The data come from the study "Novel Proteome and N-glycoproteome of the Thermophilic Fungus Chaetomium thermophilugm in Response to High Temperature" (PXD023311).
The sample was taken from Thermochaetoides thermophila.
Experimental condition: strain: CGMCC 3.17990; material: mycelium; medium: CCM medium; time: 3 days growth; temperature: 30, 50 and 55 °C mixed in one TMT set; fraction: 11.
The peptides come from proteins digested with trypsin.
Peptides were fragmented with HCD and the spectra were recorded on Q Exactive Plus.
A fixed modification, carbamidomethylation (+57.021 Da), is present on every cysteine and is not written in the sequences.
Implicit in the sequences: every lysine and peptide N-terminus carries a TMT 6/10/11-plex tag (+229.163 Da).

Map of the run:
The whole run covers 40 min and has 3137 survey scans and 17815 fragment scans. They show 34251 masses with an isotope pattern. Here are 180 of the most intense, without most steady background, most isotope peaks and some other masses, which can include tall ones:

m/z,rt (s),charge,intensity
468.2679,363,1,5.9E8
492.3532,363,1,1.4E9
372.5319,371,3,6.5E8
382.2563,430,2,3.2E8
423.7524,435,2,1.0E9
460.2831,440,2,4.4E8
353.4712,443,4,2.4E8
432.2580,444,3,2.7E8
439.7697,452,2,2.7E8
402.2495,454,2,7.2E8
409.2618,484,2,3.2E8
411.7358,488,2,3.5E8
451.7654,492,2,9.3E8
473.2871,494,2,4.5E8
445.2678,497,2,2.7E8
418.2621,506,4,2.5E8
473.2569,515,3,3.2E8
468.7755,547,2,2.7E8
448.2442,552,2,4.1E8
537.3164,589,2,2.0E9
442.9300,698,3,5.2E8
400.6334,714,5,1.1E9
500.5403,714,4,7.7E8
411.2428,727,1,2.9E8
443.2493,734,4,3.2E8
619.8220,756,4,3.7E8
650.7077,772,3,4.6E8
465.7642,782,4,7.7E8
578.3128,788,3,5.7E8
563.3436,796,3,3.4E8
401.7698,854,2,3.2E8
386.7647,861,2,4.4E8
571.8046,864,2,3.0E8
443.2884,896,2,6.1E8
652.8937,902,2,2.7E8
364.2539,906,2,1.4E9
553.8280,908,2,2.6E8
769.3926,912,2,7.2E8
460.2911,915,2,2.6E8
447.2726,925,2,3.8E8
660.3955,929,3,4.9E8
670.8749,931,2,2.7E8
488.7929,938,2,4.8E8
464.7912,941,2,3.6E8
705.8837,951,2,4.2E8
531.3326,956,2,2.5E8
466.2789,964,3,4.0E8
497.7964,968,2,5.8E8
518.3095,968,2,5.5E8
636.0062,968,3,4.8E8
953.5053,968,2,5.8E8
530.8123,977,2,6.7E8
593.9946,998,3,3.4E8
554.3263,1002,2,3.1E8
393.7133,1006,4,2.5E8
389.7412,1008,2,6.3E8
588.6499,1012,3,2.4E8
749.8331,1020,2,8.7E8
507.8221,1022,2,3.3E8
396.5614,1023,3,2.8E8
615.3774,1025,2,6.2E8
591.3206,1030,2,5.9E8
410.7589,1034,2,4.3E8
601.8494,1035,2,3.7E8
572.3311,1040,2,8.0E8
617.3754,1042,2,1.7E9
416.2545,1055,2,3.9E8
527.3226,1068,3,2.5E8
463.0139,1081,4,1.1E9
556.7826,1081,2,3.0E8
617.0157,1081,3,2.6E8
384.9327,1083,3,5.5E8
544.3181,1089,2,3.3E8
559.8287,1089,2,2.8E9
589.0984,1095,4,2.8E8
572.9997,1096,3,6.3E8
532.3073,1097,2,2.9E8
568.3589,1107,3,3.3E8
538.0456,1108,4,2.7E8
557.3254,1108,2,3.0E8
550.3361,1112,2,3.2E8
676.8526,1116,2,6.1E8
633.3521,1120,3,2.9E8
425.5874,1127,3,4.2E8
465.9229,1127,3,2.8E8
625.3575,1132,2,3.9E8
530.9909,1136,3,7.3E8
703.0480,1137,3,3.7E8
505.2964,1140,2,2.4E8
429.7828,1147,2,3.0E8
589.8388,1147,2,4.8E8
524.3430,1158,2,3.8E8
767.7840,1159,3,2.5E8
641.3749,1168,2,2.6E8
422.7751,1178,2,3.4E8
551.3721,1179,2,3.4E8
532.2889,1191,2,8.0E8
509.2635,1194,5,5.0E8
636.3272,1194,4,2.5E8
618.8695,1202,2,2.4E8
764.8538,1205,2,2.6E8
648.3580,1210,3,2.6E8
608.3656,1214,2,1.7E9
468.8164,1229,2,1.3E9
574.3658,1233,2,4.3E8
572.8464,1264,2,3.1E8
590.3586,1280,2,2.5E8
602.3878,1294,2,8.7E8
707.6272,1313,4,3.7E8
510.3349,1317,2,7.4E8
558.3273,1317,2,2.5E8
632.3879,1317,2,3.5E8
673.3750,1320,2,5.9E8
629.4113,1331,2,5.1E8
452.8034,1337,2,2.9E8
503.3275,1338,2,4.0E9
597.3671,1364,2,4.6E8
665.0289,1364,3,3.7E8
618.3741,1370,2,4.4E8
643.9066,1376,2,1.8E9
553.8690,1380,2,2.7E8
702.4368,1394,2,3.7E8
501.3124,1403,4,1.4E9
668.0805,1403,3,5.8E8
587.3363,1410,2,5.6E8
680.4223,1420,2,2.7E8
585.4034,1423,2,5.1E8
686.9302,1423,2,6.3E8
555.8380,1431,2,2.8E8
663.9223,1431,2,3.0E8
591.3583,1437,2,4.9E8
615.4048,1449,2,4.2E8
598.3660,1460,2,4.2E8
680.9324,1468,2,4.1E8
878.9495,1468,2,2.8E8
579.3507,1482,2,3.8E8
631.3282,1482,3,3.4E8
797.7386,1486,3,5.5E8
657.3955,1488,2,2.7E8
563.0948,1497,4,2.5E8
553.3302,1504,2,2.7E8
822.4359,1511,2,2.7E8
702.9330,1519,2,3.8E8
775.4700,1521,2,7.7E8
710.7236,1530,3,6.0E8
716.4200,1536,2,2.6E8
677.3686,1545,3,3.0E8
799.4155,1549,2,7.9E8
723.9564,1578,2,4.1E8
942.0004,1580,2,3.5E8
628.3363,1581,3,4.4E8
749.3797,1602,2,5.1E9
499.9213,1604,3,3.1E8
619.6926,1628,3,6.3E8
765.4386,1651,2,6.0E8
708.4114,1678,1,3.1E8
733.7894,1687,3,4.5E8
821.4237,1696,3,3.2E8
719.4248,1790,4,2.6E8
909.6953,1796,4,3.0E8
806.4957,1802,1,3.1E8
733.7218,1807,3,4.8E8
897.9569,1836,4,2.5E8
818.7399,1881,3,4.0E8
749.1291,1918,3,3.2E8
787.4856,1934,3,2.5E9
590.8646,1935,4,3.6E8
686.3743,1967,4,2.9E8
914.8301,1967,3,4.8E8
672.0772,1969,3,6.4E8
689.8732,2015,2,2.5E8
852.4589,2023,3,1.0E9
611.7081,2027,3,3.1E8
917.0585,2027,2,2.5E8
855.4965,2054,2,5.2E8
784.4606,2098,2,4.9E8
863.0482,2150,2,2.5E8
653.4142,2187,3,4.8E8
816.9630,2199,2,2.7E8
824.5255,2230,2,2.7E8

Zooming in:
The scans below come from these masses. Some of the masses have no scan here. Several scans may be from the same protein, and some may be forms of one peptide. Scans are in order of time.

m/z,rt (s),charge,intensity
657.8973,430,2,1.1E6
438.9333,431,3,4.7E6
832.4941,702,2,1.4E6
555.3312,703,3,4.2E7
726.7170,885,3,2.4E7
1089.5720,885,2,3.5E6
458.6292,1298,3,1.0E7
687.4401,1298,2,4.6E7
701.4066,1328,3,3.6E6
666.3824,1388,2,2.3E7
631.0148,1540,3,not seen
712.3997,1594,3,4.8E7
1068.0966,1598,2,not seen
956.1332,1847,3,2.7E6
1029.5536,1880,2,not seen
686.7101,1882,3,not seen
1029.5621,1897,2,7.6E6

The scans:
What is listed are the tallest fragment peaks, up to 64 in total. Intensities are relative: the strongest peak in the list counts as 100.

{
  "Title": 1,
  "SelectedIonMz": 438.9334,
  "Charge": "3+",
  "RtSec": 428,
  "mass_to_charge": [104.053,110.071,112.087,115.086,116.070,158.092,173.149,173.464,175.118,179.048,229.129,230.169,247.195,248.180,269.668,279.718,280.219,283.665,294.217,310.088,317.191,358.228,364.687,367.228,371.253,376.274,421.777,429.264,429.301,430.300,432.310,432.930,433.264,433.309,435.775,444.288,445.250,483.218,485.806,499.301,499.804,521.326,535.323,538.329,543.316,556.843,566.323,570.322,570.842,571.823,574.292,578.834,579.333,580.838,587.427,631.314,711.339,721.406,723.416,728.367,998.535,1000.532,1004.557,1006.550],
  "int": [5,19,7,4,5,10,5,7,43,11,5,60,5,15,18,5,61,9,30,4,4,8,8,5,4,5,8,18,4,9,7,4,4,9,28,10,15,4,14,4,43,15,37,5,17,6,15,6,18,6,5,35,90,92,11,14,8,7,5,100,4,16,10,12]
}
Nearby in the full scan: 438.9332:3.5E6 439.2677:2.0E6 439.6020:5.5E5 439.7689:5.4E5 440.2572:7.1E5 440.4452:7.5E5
Peak identities:
ion	m/z
Imm-R-NH3	112.087
y1-NH3	158.092
y1	175.118
y2-NH3	229.129
tag ion	230.169
b1²⁺	294.217
y3	317.191
y7²⁺	364.687
b3²⁺	371.253
precursor-H2O³⁺	432.930
precursor-H2O³⁺ isotope	433.264
b4²⁺	435.775
y4	445.250
int. PGEQA	483.218
b5²⁺	499.804
b6²⁺	535.323
b7²⁺	570.842
y5	574.292
b1	587.427
y6	631.314
y7-NH3	711.339
y7	728.367
Suggested sequence: KPGEQAAR (confident)
From: HTH La-type RNA-binding domain-containing protein (CTHT_0009940, G0S0G5, Chaetomium thermophilum)

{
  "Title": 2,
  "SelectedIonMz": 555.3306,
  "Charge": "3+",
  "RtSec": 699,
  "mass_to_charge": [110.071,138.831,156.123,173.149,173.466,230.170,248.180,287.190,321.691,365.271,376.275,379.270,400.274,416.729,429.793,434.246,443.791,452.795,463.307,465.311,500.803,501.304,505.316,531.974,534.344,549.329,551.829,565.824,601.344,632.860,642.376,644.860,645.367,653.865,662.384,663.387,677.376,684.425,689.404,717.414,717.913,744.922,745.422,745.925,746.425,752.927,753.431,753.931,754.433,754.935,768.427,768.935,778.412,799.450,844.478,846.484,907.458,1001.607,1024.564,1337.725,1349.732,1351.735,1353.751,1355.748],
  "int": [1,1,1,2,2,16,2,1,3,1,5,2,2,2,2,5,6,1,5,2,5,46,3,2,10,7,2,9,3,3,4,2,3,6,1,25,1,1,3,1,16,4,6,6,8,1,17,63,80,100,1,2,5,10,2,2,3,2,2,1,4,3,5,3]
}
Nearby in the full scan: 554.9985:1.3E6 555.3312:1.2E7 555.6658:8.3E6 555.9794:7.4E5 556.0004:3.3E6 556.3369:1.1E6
Peak identities:
ion	m/z
tag ion	230.170
b1	287.190
y1	376.275
b3²⁺	379.270
b2	400.274
b4²⁺	443.791
y2	463.307
b5²⁺	501.304
y3	534.344
precursor-H2O³⁺	549.329
b6²⁺	565.824
b7²⁺	601.344
y7²⁺	632.860
b8²⁺	644.860
b8²⁺ isotope	645.367
y4	663.387
y8²⁺	689.404
y5	778.412
y6	907.458
b5	1001.607
Suggested sequence: GLKEDEASK (confident)
From: Isoleucine--tRNA ligase, cytoplasmic (CTHT_0007350, G0RYN8, Chaetomium thermophilum)

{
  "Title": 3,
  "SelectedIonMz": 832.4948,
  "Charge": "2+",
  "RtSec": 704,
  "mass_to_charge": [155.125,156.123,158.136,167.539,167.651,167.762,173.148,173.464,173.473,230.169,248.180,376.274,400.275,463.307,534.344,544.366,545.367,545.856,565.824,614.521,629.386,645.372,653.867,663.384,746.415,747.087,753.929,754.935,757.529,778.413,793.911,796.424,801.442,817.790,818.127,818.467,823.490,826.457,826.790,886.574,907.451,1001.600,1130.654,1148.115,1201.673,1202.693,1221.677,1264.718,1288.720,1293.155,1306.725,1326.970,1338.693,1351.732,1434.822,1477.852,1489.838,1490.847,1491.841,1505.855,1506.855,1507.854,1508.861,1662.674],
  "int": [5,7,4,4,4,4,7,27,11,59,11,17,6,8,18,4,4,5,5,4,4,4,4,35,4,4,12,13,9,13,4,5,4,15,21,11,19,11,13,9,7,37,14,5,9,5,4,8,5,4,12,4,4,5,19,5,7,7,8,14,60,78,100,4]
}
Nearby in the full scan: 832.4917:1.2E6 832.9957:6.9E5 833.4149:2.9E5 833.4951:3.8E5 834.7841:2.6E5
Same neutral mass as scan 2, at another charge and at about the same time. Recurring here: scan 2's b5, b6²⁺, y1, y2, y3, y4, y5 and y6.
Peak identities:
ion	m/z
tag ion	230.169
y1	376.274
b2	400.275
y2	463.307
y3	534.344
b6²⁺	565.824
y4-H2O	645.372
y4	663.384
b3	757.529
y5	778.413
precursor-H2O²⁺	823.490
b4	886.574
y6	907.451
b5	1001.600
b6	1130.654
b7	1201.673
y7	1264.718
b8	1288.720
Suggested sequence: GLKEDEASK (confident)
From: Isoleucine--tRNA ligase, cytoplasmic (CTHT_0007350, G0RYN8, Chaetomium thermophilum)

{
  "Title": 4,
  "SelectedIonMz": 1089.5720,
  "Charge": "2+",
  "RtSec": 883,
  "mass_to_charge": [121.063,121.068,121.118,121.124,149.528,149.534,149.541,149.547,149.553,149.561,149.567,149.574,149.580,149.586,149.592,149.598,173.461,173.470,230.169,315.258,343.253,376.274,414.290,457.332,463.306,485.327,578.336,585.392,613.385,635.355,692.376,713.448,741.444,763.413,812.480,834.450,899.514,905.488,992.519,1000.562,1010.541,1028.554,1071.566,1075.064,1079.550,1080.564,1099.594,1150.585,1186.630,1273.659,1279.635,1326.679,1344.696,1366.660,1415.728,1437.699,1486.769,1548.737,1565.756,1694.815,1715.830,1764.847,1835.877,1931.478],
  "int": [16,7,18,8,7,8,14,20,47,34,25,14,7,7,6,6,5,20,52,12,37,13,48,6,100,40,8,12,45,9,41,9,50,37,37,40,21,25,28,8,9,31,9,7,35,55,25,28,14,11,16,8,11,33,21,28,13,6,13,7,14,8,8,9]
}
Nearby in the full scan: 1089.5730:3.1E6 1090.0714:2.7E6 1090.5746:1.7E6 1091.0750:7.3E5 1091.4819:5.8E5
Peak identities:
ion	m/z
tag ion	230.169
a1	315.258
b1	343.253
y1	376.274
b2	414.290
a3	457.332
y2	463.306
b3	485.327
y3	578.336
a4	585.392
b4	613.385
y4	635.355
y5	692.376
a5	713.448
b5	741.444
y6	763.413
b6	812.480
y7	834.450
b7	899.514
y8	905.488
y9	992.519
a8	1000.562
b8-H2O	1010.541
b8	1028.554
y10	1079.550
precursor-H2O²⁺	1080.564
b9	1099.594
y11	1150.585
b10	1186.630
b11	1273.659
y12	1279.635
b12-H2O	1326.679
b12	1344.696
y13	1366.660
b13	1415.728
y14	1437.699
b14	1486.769
y15-NH3	1548.737
y15	1565.756
b17	1715.830
y17	1764.847
y18	1835.877
Suggested sequence: LAAQQASEASSAAAGGDSK (confident)
From: HTH La-type RNA-binding domain-containing protein (CTHT_0009940, G0S0G5, Chaetomium thermophilum)

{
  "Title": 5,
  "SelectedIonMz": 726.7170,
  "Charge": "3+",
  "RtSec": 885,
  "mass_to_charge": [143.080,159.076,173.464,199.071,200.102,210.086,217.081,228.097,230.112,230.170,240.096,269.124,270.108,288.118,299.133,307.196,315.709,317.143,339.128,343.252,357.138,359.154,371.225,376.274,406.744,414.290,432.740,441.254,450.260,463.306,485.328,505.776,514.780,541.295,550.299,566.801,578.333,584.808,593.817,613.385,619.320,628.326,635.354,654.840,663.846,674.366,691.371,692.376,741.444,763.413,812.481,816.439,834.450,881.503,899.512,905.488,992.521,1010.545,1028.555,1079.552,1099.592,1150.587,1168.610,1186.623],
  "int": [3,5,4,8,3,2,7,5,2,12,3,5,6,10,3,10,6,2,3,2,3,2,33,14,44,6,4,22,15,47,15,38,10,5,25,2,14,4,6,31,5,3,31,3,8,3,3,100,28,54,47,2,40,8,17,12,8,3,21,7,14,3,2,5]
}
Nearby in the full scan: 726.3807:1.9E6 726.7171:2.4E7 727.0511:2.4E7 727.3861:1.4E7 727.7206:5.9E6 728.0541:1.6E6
Same neutral mass as scan 4, in a different charge state and at about the same time. Shared peaks include scan 4's y4, y5, y6, y7, y8, y9, y10 and y11.
Peak identities:
ion	m/z
int. AA	143.080
int. AS	159.076
int. SE-H2O	199.071
int. AQ	200.102
int. SE	217.081
int. SAA	230.112
tag ion	230.170
int. ASE-H2O	270.108
int. ASE	288.118
int. ASSA	317.143
b1	343.252
int. ASEA	359.154
y1	376.274
b2	414.290
y2	463.306
b3	485.328
y3	578.333
b4	613.385
y4	635.354
y5-H2O	674.366
y5	692.376
b5	741.444
y6	763.413
b6	812.481
y7-H2O	816.439
y7	834.450
b7-H2O	881.503
b7	899.512
y8	905.488
y9	992.521
b8-H2O	1010.545
b8	1028.555
y10	1079.552
b9	1099.592
y11	1150.587
b10-H2O	1168.610
b10	1186.623
Suggested sequence: LAAQQASEASSAAAGGDSK (confident)
From: HTH La-type RNA-binding domain-containing protein (CTHT_0009940, G0S0G5, Chaetomium thermophilum)

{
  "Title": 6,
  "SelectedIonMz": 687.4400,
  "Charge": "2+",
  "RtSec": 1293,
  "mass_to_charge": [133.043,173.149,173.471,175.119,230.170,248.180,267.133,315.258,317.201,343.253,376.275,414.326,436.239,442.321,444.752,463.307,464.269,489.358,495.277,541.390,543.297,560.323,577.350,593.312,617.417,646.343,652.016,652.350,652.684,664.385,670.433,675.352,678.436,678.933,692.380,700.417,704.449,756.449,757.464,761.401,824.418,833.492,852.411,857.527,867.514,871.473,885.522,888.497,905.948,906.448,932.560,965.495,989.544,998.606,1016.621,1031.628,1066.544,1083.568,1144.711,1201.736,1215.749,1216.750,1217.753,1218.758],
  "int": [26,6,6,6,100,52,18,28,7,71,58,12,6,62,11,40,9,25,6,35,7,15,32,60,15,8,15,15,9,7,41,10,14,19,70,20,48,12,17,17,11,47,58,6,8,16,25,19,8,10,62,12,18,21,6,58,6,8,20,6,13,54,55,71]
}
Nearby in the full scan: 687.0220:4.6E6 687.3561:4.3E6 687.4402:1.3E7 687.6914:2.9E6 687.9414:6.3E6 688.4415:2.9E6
Peak identities:
ion	m/z
tag ion	230.170
a1	315.258
b1	343.253
y1	376.275
a2	414.326
b2	442.321
y2	489.358
b3	541.390
y3	617.417
b4	670.433
precursor-H2O²⁺	678.436
precursor-NH3²⁺	678.933
y4	704.449
b5	757.464
y5	833.492
a6	857.527
b6-H2O	867.514
b6	885.522
y6	932.560
b7	998.606
y7	1031.628
Suggested sequence: LVVESQLK (confident)
From: Isoleucine--tRNA ligase, cytoplasmic (CTHT_0007350, G0RYN8, Chaetomium thermophilum)

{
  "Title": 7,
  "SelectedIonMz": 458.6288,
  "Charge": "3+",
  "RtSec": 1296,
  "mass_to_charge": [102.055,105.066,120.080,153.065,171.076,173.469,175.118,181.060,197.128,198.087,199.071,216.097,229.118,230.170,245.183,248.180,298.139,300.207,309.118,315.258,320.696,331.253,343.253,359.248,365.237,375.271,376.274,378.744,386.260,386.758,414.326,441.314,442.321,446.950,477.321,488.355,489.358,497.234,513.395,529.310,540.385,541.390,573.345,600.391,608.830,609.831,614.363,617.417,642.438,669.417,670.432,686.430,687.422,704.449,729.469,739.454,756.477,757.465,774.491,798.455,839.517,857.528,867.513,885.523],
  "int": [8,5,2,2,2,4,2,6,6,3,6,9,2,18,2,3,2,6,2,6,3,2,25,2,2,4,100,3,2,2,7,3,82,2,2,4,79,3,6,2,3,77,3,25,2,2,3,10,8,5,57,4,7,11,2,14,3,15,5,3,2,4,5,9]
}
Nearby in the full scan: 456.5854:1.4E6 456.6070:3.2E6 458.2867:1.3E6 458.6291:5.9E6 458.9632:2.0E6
The same neutral mass as scan 6, at another charge and at about the same time. Shared peaks include that scan's b3, b4, b5, b6, y1, y2, y3 and y4.
Peak identities:
ion	m/z
Imm-E	102.055
int. SQ-H2O	198.087
int. SQ	216.097
int. VE	229.118
tag ion	230.170
y2²⁺	245.183
a1	315.258
b1	343.253
y1-NH3	359.248
y1	376.274
a2	414.326
b2	442.321
y2	489.358
a3	513.395
b3	541.390
y3-NH3	600.391
y3	617.417
a4	642.438
b4	670.432
y4-NH3	687.422
y4	704.449
a5	729.469
b5-H2O	739.454
b5	757.465
a6	857.528
b6-H2O	867.513
b6	885.523
Suggested sequence: LVVESQLK (confident)
From: Isoleucine--tRNA ligase, cytoplasmic (CTHT_0007350, G0RYN8, Chaetomium thermophilum)

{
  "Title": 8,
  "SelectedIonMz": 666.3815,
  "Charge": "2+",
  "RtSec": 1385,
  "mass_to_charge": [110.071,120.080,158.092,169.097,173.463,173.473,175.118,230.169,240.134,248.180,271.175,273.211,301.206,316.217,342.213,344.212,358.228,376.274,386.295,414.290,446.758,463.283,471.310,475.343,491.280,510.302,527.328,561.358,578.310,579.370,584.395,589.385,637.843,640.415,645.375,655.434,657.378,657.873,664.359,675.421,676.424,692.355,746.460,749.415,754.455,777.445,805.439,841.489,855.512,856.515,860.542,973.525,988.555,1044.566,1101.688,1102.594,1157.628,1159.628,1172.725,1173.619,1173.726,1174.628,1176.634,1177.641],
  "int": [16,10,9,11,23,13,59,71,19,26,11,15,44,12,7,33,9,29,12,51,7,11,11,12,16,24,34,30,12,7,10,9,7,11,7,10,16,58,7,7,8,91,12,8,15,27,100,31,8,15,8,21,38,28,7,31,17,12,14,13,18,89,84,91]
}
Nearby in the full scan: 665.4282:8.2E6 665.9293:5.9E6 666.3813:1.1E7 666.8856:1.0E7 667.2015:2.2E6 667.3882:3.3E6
Peak identities:
ion	m/z
Imm-F	120.080
y1-NH3	158.092
int. PA	169.097
y1	175.118
tag ion	230.169
int. PAA	240.134
y2-NH3	271.175
a1	316.217
y3-NH3	342.213
b1	344.212
a2	463.283
b2	491.280
y5-NH3	510.302
y5	527.328
b3	578.310
y6	640.415
precursor-H2O²⁺	657.378
precursor-NH3²⁺	657.873
a4	664.359
b4	692.355
y7	754.455
a5	777.445
b5	805.439
y8	841.489
b7	973.525
y9	988.555
b8	1044.566
Suggested sequence: NFSNIPAALR (confident)
From: 2-methoxy-6-polyprenyl-1,4-benzoquinol methylase, mitochondrial (COQ5, G0S8V1, Chaetomium thermophilum)
Probably mixed in: AGLLAAEVK, charge 2, m/z 665.43; its peaks: b2 358.228, y1 376.274, b3 471.310, y2 475.343, b4 584.395, b5 655.434, y4 675.421, y5 746.460, b7 855.512

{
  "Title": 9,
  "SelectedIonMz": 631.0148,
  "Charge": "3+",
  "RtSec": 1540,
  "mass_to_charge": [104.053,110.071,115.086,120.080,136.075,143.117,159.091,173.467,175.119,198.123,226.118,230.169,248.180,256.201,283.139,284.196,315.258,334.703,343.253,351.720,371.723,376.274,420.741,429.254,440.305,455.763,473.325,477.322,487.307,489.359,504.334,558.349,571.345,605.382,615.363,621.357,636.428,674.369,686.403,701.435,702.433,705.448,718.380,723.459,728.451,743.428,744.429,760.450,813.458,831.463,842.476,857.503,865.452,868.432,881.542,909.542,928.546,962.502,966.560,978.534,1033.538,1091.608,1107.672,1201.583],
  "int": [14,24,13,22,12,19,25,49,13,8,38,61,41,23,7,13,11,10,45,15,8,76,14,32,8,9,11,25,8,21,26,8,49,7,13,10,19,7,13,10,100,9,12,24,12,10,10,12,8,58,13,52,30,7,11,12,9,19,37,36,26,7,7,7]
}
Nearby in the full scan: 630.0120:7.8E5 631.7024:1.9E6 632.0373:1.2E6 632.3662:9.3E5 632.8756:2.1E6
Peak identities:
ion	m/z
Imm-M	104.053
Imm-Y	136.075
tag ion	230.169
a1	315.258
b1	343.253
y1	376.274
y5-NH3²⁺	420.741
y5²⁺	429.254
b2	440.305
y2-NH3	487.307
y2	504.334
b3	571.345
y3-NH3	615.363
y4-NH3	743.428
y4-NH3 isotope	744.429
y4	760.450
b5-H2O	813.458
b5	831.463
y5	857.503
y6	928.546
b6	962.502
b7	1033.538
Suggested sequence: IPMPYMAPQQQK isolated at M+1 (confident)
From: Mitochondrial inner membrane protein oxa1-like protein (CTHT_0069130, G0SH89, Chaetomium thermophilum)

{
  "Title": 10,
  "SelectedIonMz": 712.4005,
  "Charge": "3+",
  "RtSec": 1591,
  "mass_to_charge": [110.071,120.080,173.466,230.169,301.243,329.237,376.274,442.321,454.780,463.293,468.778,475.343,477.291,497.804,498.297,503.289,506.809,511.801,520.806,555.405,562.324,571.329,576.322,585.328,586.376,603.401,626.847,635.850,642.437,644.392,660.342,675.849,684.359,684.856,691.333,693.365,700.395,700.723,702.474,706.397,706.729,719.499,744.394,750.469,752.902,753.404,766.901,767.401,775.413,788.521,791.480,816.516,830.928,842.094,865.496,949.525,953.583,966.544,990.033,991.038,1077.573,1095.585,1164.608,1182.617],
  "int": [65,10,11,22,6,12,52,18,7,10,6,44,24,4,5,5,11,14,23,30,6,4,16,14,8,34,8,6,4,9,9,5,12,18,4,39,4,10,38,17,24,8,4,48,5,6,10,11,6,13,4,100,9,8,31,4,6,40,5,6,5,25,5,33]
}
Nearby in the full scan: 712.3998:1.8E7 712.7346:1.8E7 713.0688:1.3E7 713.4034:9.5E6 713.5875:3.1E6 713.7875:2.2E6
Peak identities:
ion	m/z
Imm-H	110.071
Imm-F	120.080
tag ion	230.169
a1	301.243
b1	329.237
y1	376.274
b2	442.321
b6-NH3²⁺	468.778
y2	475.343
b6²⁺	477.291
b7-H2O²⁺	511.801
b7²⁺	520.806
b3	555.405
b8-H2O²⁺	576.322
b8²⁺	585.328
y3-NH3	586.376
y3	603.401
b9-H2O²⁺	626.847
b9²⁺	635.850
y9²⁺	660.342
b10-H2O²⁺	684.359
b10-NH3²⁺	684.856
b10²⁺	693.365
b4	702.474
precursor-H2O³⁺	706.397
precursor-NH3³⁺	706.729
y4	750.469
b11²⁺	766.901
b11²⁺ isotope	767.401
a5	788.521
b5	816.516
b12²⁺	830.928
y5	865.496
y6-NH3	949.525
b6	953.583
y6	966.544
y7-H2O	1077.573
y7	1095.585
y8-H2O	1164.608
y8	1182.617
Suggested sequence: VLLFNHSETDFQVK (confident)
From: Deoxyuridine 5'-triphosphate nucleotidohydrolase (CTHT_0061030, G0SF72, Chaetomium thermophilum)

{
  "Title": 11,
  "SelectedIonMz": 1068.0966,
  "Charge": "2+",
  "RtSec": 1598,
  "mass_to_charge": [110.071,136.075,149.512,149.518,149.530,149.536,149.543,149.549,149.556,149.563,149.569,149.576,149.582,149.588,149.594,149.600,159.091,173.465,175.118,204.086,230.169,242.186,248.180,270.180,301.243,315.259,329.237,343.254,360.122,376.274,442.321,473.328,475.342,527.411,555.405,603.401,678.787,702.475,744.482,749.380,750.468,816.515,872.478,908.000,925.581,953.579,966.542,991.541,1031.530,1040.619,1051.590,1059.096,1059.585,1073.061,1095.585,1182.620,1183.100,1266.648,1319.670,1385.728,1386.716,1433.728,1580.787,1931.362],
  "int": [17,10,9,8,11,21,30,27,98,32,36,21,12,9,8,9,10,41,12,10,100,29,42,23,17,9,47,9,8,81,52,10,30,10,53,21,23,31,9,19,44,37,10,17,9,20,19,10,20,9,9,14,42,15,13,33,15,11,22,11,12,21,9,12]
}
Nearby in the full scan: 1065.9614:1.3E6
The same neutral mass as scan 10, in a different charge state and at about the same time. The peaks in common include scan 10's b6, y1, y2, y3, y4, y6, y7 and y8.
Peak identities:
ion	m/z
Imm-H	110.071
tag ion	230.169
a1	301.243
b1	329.237
y1	376.274
b2	442.321
y2	475.342
a3	527.411
b3	555.405
y3	603.401
b4	702.475
y4	750.468
b5	816.515
a6	925.581
b6	953.579
y6	966.542
precursor-H2O²⁺	1059.096
precursor-NH3²⁺	1059.585
y7	1095.585
y8	1182.620
y9	1319.670
b10	1385.728
y10	1433.728
y11	1580.787
Suggested sequence: VLLFNHSETDFQVK (confident)
From: Deoxyuridine 5'-triphosphate nucleotidohydrolase (CTHT_0061030, G0SF72, Chaetomium thermophilum)

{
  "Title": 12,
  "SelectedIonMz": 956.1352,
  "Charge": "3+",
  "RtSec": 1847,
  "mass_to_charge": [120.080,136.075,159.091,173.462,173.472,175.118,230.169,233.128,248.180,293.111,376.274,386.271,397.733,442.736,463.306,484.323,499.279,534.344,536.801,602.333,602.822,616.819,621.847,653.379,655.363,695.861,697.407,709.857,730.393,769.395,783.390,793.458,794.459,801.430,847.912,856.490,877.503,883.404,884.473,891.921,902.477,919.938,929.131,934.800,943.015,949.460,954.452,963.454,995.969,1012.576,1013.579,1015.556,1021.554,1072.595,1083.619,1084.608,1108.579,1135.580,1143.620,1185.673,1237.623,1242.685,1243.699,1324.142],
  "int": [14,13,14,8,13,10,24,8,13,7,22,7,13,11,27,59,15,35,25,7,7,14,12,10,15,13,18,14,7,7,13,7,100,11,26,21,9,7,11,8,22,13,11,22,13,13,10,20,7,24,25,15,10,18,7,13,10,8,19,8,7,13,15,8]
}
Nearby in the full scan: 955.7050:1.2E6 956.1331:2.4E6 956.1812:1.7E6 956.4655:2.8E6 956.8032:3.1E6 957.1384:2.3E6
Peak identities:
ion	m/z
Imm-F	120.080
Imm-Y	136.075
Imm-W	159.091
tag ion	230.169
y1	376.274
b1	386.271
y5²⁺	397.733
y2	463.306
y3	534.344
b7²⁺	536.801
b8²⁺	616.819
y4	697.407
b9²⁺	709.857
b10²⁺	783.390
y5	794.459
b11²⁺	847.912
b13²⁺	919.938
precursor-CH4SO³⁺	934.800
b14-H2O²⁺	954.452
b14²⁺	963.454
y8-CH4SO	1021.554
b7	1072.595
y9-CH4SO	1108.579
y10-CH4SO	1237.623
Suggested sequence: RVPEVFDCWFESGSM(+15.99)PYASK (confident)
From: Isoleucine--tRNA ligase, cytoplasmic (CTHT_0007350, G0RYN8, Chaetomium thermophilum)

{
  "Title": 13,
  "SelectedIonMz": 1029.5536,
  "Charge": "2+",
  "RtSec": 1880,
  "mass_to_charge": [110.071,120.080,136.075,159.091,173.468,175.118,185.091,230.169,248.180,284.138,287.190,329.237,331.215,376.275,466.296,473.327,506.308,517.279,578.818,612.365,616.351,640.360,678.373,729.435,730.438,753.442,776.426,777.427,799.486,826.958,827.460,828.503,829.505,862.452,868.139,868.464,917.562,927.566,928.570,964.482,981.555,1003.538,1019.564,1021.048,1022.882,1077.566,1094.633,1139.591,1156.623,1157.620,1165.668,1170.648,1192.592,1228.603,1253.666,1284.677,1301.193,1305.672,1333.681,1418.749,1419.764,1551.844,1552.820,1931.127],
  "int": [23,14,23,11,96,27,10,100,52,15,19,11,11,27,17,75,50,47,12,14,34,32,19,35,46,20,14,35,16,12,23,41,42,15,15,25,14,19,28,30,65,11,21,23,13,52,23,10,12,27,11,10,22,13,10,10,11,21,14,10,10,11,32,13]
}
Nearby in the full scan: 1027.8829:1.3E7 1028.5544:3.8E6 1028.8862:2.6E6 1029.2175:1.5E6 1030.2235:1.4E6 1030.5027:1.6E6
Peak identities:
ion	m/z
Imm-F	120.080
y1	175.118
tag ion	230.169
b1	287.190
y4	506.308
a4	612.365
b4	640.360
b5	753.442
y10	964.482
b7	981.555
precursor-NH3²⁺	1021.048
y11	1077.566
b8	1094.633
b9	1165.668
y12	1192.592
y13	1305.672
y14	1418.749
b13-H2O	1419.764
b14	1552.820
Suggested sequence: GPQQILDIAGGTGDIAFR (probable)
From: 2-methoxy-6-polyprenyl-1,4-benzoquinol methylase, mitochondrial (COQ5, G0S8V1, Chaetomium thermophilum)

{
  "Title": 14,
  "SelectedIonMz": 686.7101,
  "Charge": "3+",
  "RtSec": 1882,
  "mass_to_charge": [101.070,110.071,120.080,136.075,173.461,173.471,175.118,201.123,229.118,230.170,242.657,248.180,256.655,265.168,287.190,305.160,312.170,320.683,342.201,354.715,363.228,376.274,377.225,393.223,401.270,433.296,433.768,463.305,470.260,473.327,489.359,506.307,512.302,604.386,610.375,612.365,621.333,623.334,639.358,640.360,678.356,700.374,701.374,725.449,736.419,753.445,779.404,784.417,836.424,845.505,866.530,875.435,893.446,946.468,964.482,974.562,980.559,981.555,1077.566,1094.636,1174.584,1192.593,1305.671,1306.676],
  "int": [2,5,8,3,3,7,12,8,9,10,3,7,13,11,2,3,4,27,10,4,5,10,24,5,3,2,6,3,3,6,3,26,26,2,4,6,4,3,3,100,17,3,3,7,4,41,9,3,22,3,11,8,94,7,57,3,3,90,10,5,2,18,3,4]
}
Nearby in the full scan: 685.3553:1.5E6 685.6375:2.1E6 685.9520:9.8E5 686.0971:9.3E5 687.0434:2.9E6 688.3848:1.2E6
Same neutral mass as scan 13, in a different charge state and at about the same time. Shared peaks include that scan's b7, b8, y1, y4, y10, y11, y12 and y13.
Peak identities:
ion	m/z
Imm-Q	101.070
Imm-F	120.080
y1	175.118
int. LD-CO	201.123
int. LD	229.118
tag ion	230.170
b1	287.190
y2-NH3	305.160
int. ILD	342.201
y3	393.223
int. QILD	470.260
y4	506.307
b3	512.302
a4	612.365
y5	621.333
b4-NH3	623.334
b4	640.360
y6	678.356
y14-NH3²⁺	701.374
a5	725.449
b5-NH3	736.419
b5	753.445
y7	779.404
y8	836.424
b6	866.530
y9-H2O	875.435
y9	893.446
y10-H2O	946.468
y10	964.482
b7	981.555
y11	1077.566
b8	1094.636
y12-H2O	1174.584
y12	1192.593
y13	1305.671
y13 isotope	1306.676
Suggested sequence: GPQQILDIAGGTGDIAFR (confident)
From: 2-methoxy-6-polyprenyl-1,4-benzoquinol methylase, mitochondrial (COQ5, G0S8V1, Chaetomium thermophilum)

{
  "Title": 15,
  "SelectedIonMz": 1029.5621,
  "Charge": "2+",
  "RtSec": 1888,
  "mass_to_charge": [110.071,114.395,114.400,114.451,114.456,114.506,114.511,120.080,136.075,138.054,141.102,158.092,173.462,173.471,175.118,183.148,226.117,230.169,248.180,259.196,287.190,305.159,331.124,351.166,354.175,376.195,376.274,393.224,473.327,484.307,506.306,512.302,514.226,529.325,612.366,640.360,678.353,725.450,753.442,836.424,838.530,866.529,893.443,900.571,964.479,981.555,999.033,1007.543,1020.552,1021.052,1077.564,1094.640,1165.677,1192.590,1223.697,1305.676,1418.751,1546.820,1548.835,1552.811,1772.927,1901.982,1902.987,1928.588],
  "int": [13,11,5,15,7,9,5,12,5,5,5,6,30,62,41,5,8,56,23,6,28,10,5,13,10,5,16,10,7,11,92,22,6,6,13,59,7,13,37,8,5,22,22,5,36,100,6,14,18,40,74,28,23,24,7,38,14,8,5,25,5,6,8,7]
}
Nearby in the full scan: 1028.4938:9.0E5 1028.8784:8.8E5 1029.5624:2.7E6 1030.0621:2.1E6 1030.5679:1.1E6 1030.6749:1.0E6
Same neutral mass as scan 14, at another charge and at about the same time. Shared peaks include that scan's y4, y6, y8, y9, y10, y11, y12 and y13.
Peak identities:
ion	m/z
Imm-F	120.080
y1-NH3	158.092
y1	175.118
int. PQ	226.117
tag ion	230.169
a1	259.196
b1	287.190
y2-NH3	305.159
int. GTGD	331.124
int. PQQ	354.175
y3-NH3	376.195
y3	393.224
a3	484.307
y4	506.306
b3	512.302
a4	612.366
b4	640.360
y6	678.353
a5	725.450
b5	753.442
y8	836.424
a6	838.530
b6	866.529
y9	893.443
y10	964.479
b7	981.555
precursor-H2O²⁺	1020.552
precursor-NH3²⁺	1021.052
y11	1077.564
b8	1094.640
b9	1165.677
y12	1192.590
y13	1305.676
y14	1418.751
y15	1546.820
b14	1552.811
Suggested sequence: GPQQILDIAGGTGDIAFR (confident)
From: 2-methoxy-6-polyprenyl-1,4-benzoquinol methylase, mitochondrial (COQ5, G0S8V1, Chaetomium thermophilum)

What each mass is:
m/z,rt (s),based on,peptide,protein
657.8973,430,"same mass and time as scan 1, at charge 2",KPGEQAAR,HTH La-type RNA-binding domain-containing protein (G0S0G5)
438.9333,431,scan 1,KPGEQAAR,HTH La-type RNA-binding domain-containing protein (G0S0G5)
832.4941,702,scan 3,GLKEDEASK,"Isoleucine--tRNA ligase, cytoplasmic (G0RYN8)"
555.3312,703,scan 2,GLKEDEASK,"Isoleucine--tRNA ligase, cytoplasmic (G0RYN8)"
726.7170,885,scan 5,LAAQQASEASSAAAGGDSK,HTH La-type RNA-binding domain-containing protein (G0S0G5)
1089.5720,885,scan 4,LAAQQASEASSAAAGGDSK,HTH La-type RNA-binding domain-containing protein (G0S0G5)
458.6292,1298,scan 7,LVVESQLK,"Isoleucine--tRNA ligase, cytoplasmic (G0RYN8)"
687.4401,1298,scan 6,LVVESQLK,"Isoleucine--tRNA ligase, cytoplasmic (G0RYN8)"
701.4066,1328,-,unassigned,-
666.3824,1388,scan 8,NFSNIPAALR,COQ5
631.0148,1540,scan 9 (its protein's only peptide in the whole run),IPMPYMAPQQQK isolated at M+1,Mitochondrial inner membrane protein oxa1-like protein (G0SH89) (rests on one peptide)
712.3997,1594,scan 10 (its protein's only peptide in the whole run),VLLFNHSETDFQVK,Deoxyuridine 5'-triphosphate nucleotidohydrolase (G0SF72) (rests on one peptide)
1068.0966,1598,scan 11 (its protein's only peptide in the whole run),VLLFNHSETDFQVK,Deoxyuridine 5'-triphosphate nucleotidohydrolase (G0SF72) (rests on one peptide)
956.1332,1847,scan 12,RVPEVFDCWFESGSM(+15.99)PYASK,"Isoleucine--tRNA ligase, cytoplasmic (G0RYN8)"
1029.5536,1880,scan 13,GPQQILDIAGGTGDIAFR,COQ5
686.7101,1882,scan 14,GPQQILDIAGGTGDIAFR,COQ5
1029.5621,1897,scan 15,GPQQILDIAGGTGDIAFR,COQ5

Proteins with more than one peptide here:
- Scans 1, 4 and 5: 2 peptides of HTH La-type RNA-binding domain-containing protein (CTHT_0009940, G0S0G5, Chaetomium thermophilum). These scans cover residues 201-219 and 236-243 of its 1051 residues.
- Scans 2, 3, 6, 7 and 12: 3 peptides of Isoleucine--tRNA ligase, cytoplasmic (CTHT_0007350, G0RYN8, Chaetomium thermophilum). These scans cover residues 383-390, 517-536 and 947-955 of its 2313 residues.
- Scans 8, 13, 14 and 15: 2 peptides of 2-methoxy-6-polyprenyl-1,4-benzoquinol methylase, mitochondrial (COQ5, G0S8V1, Chaetomium thermophilum). These scans cover residues 140-157 and 258-267 of its 369 residues.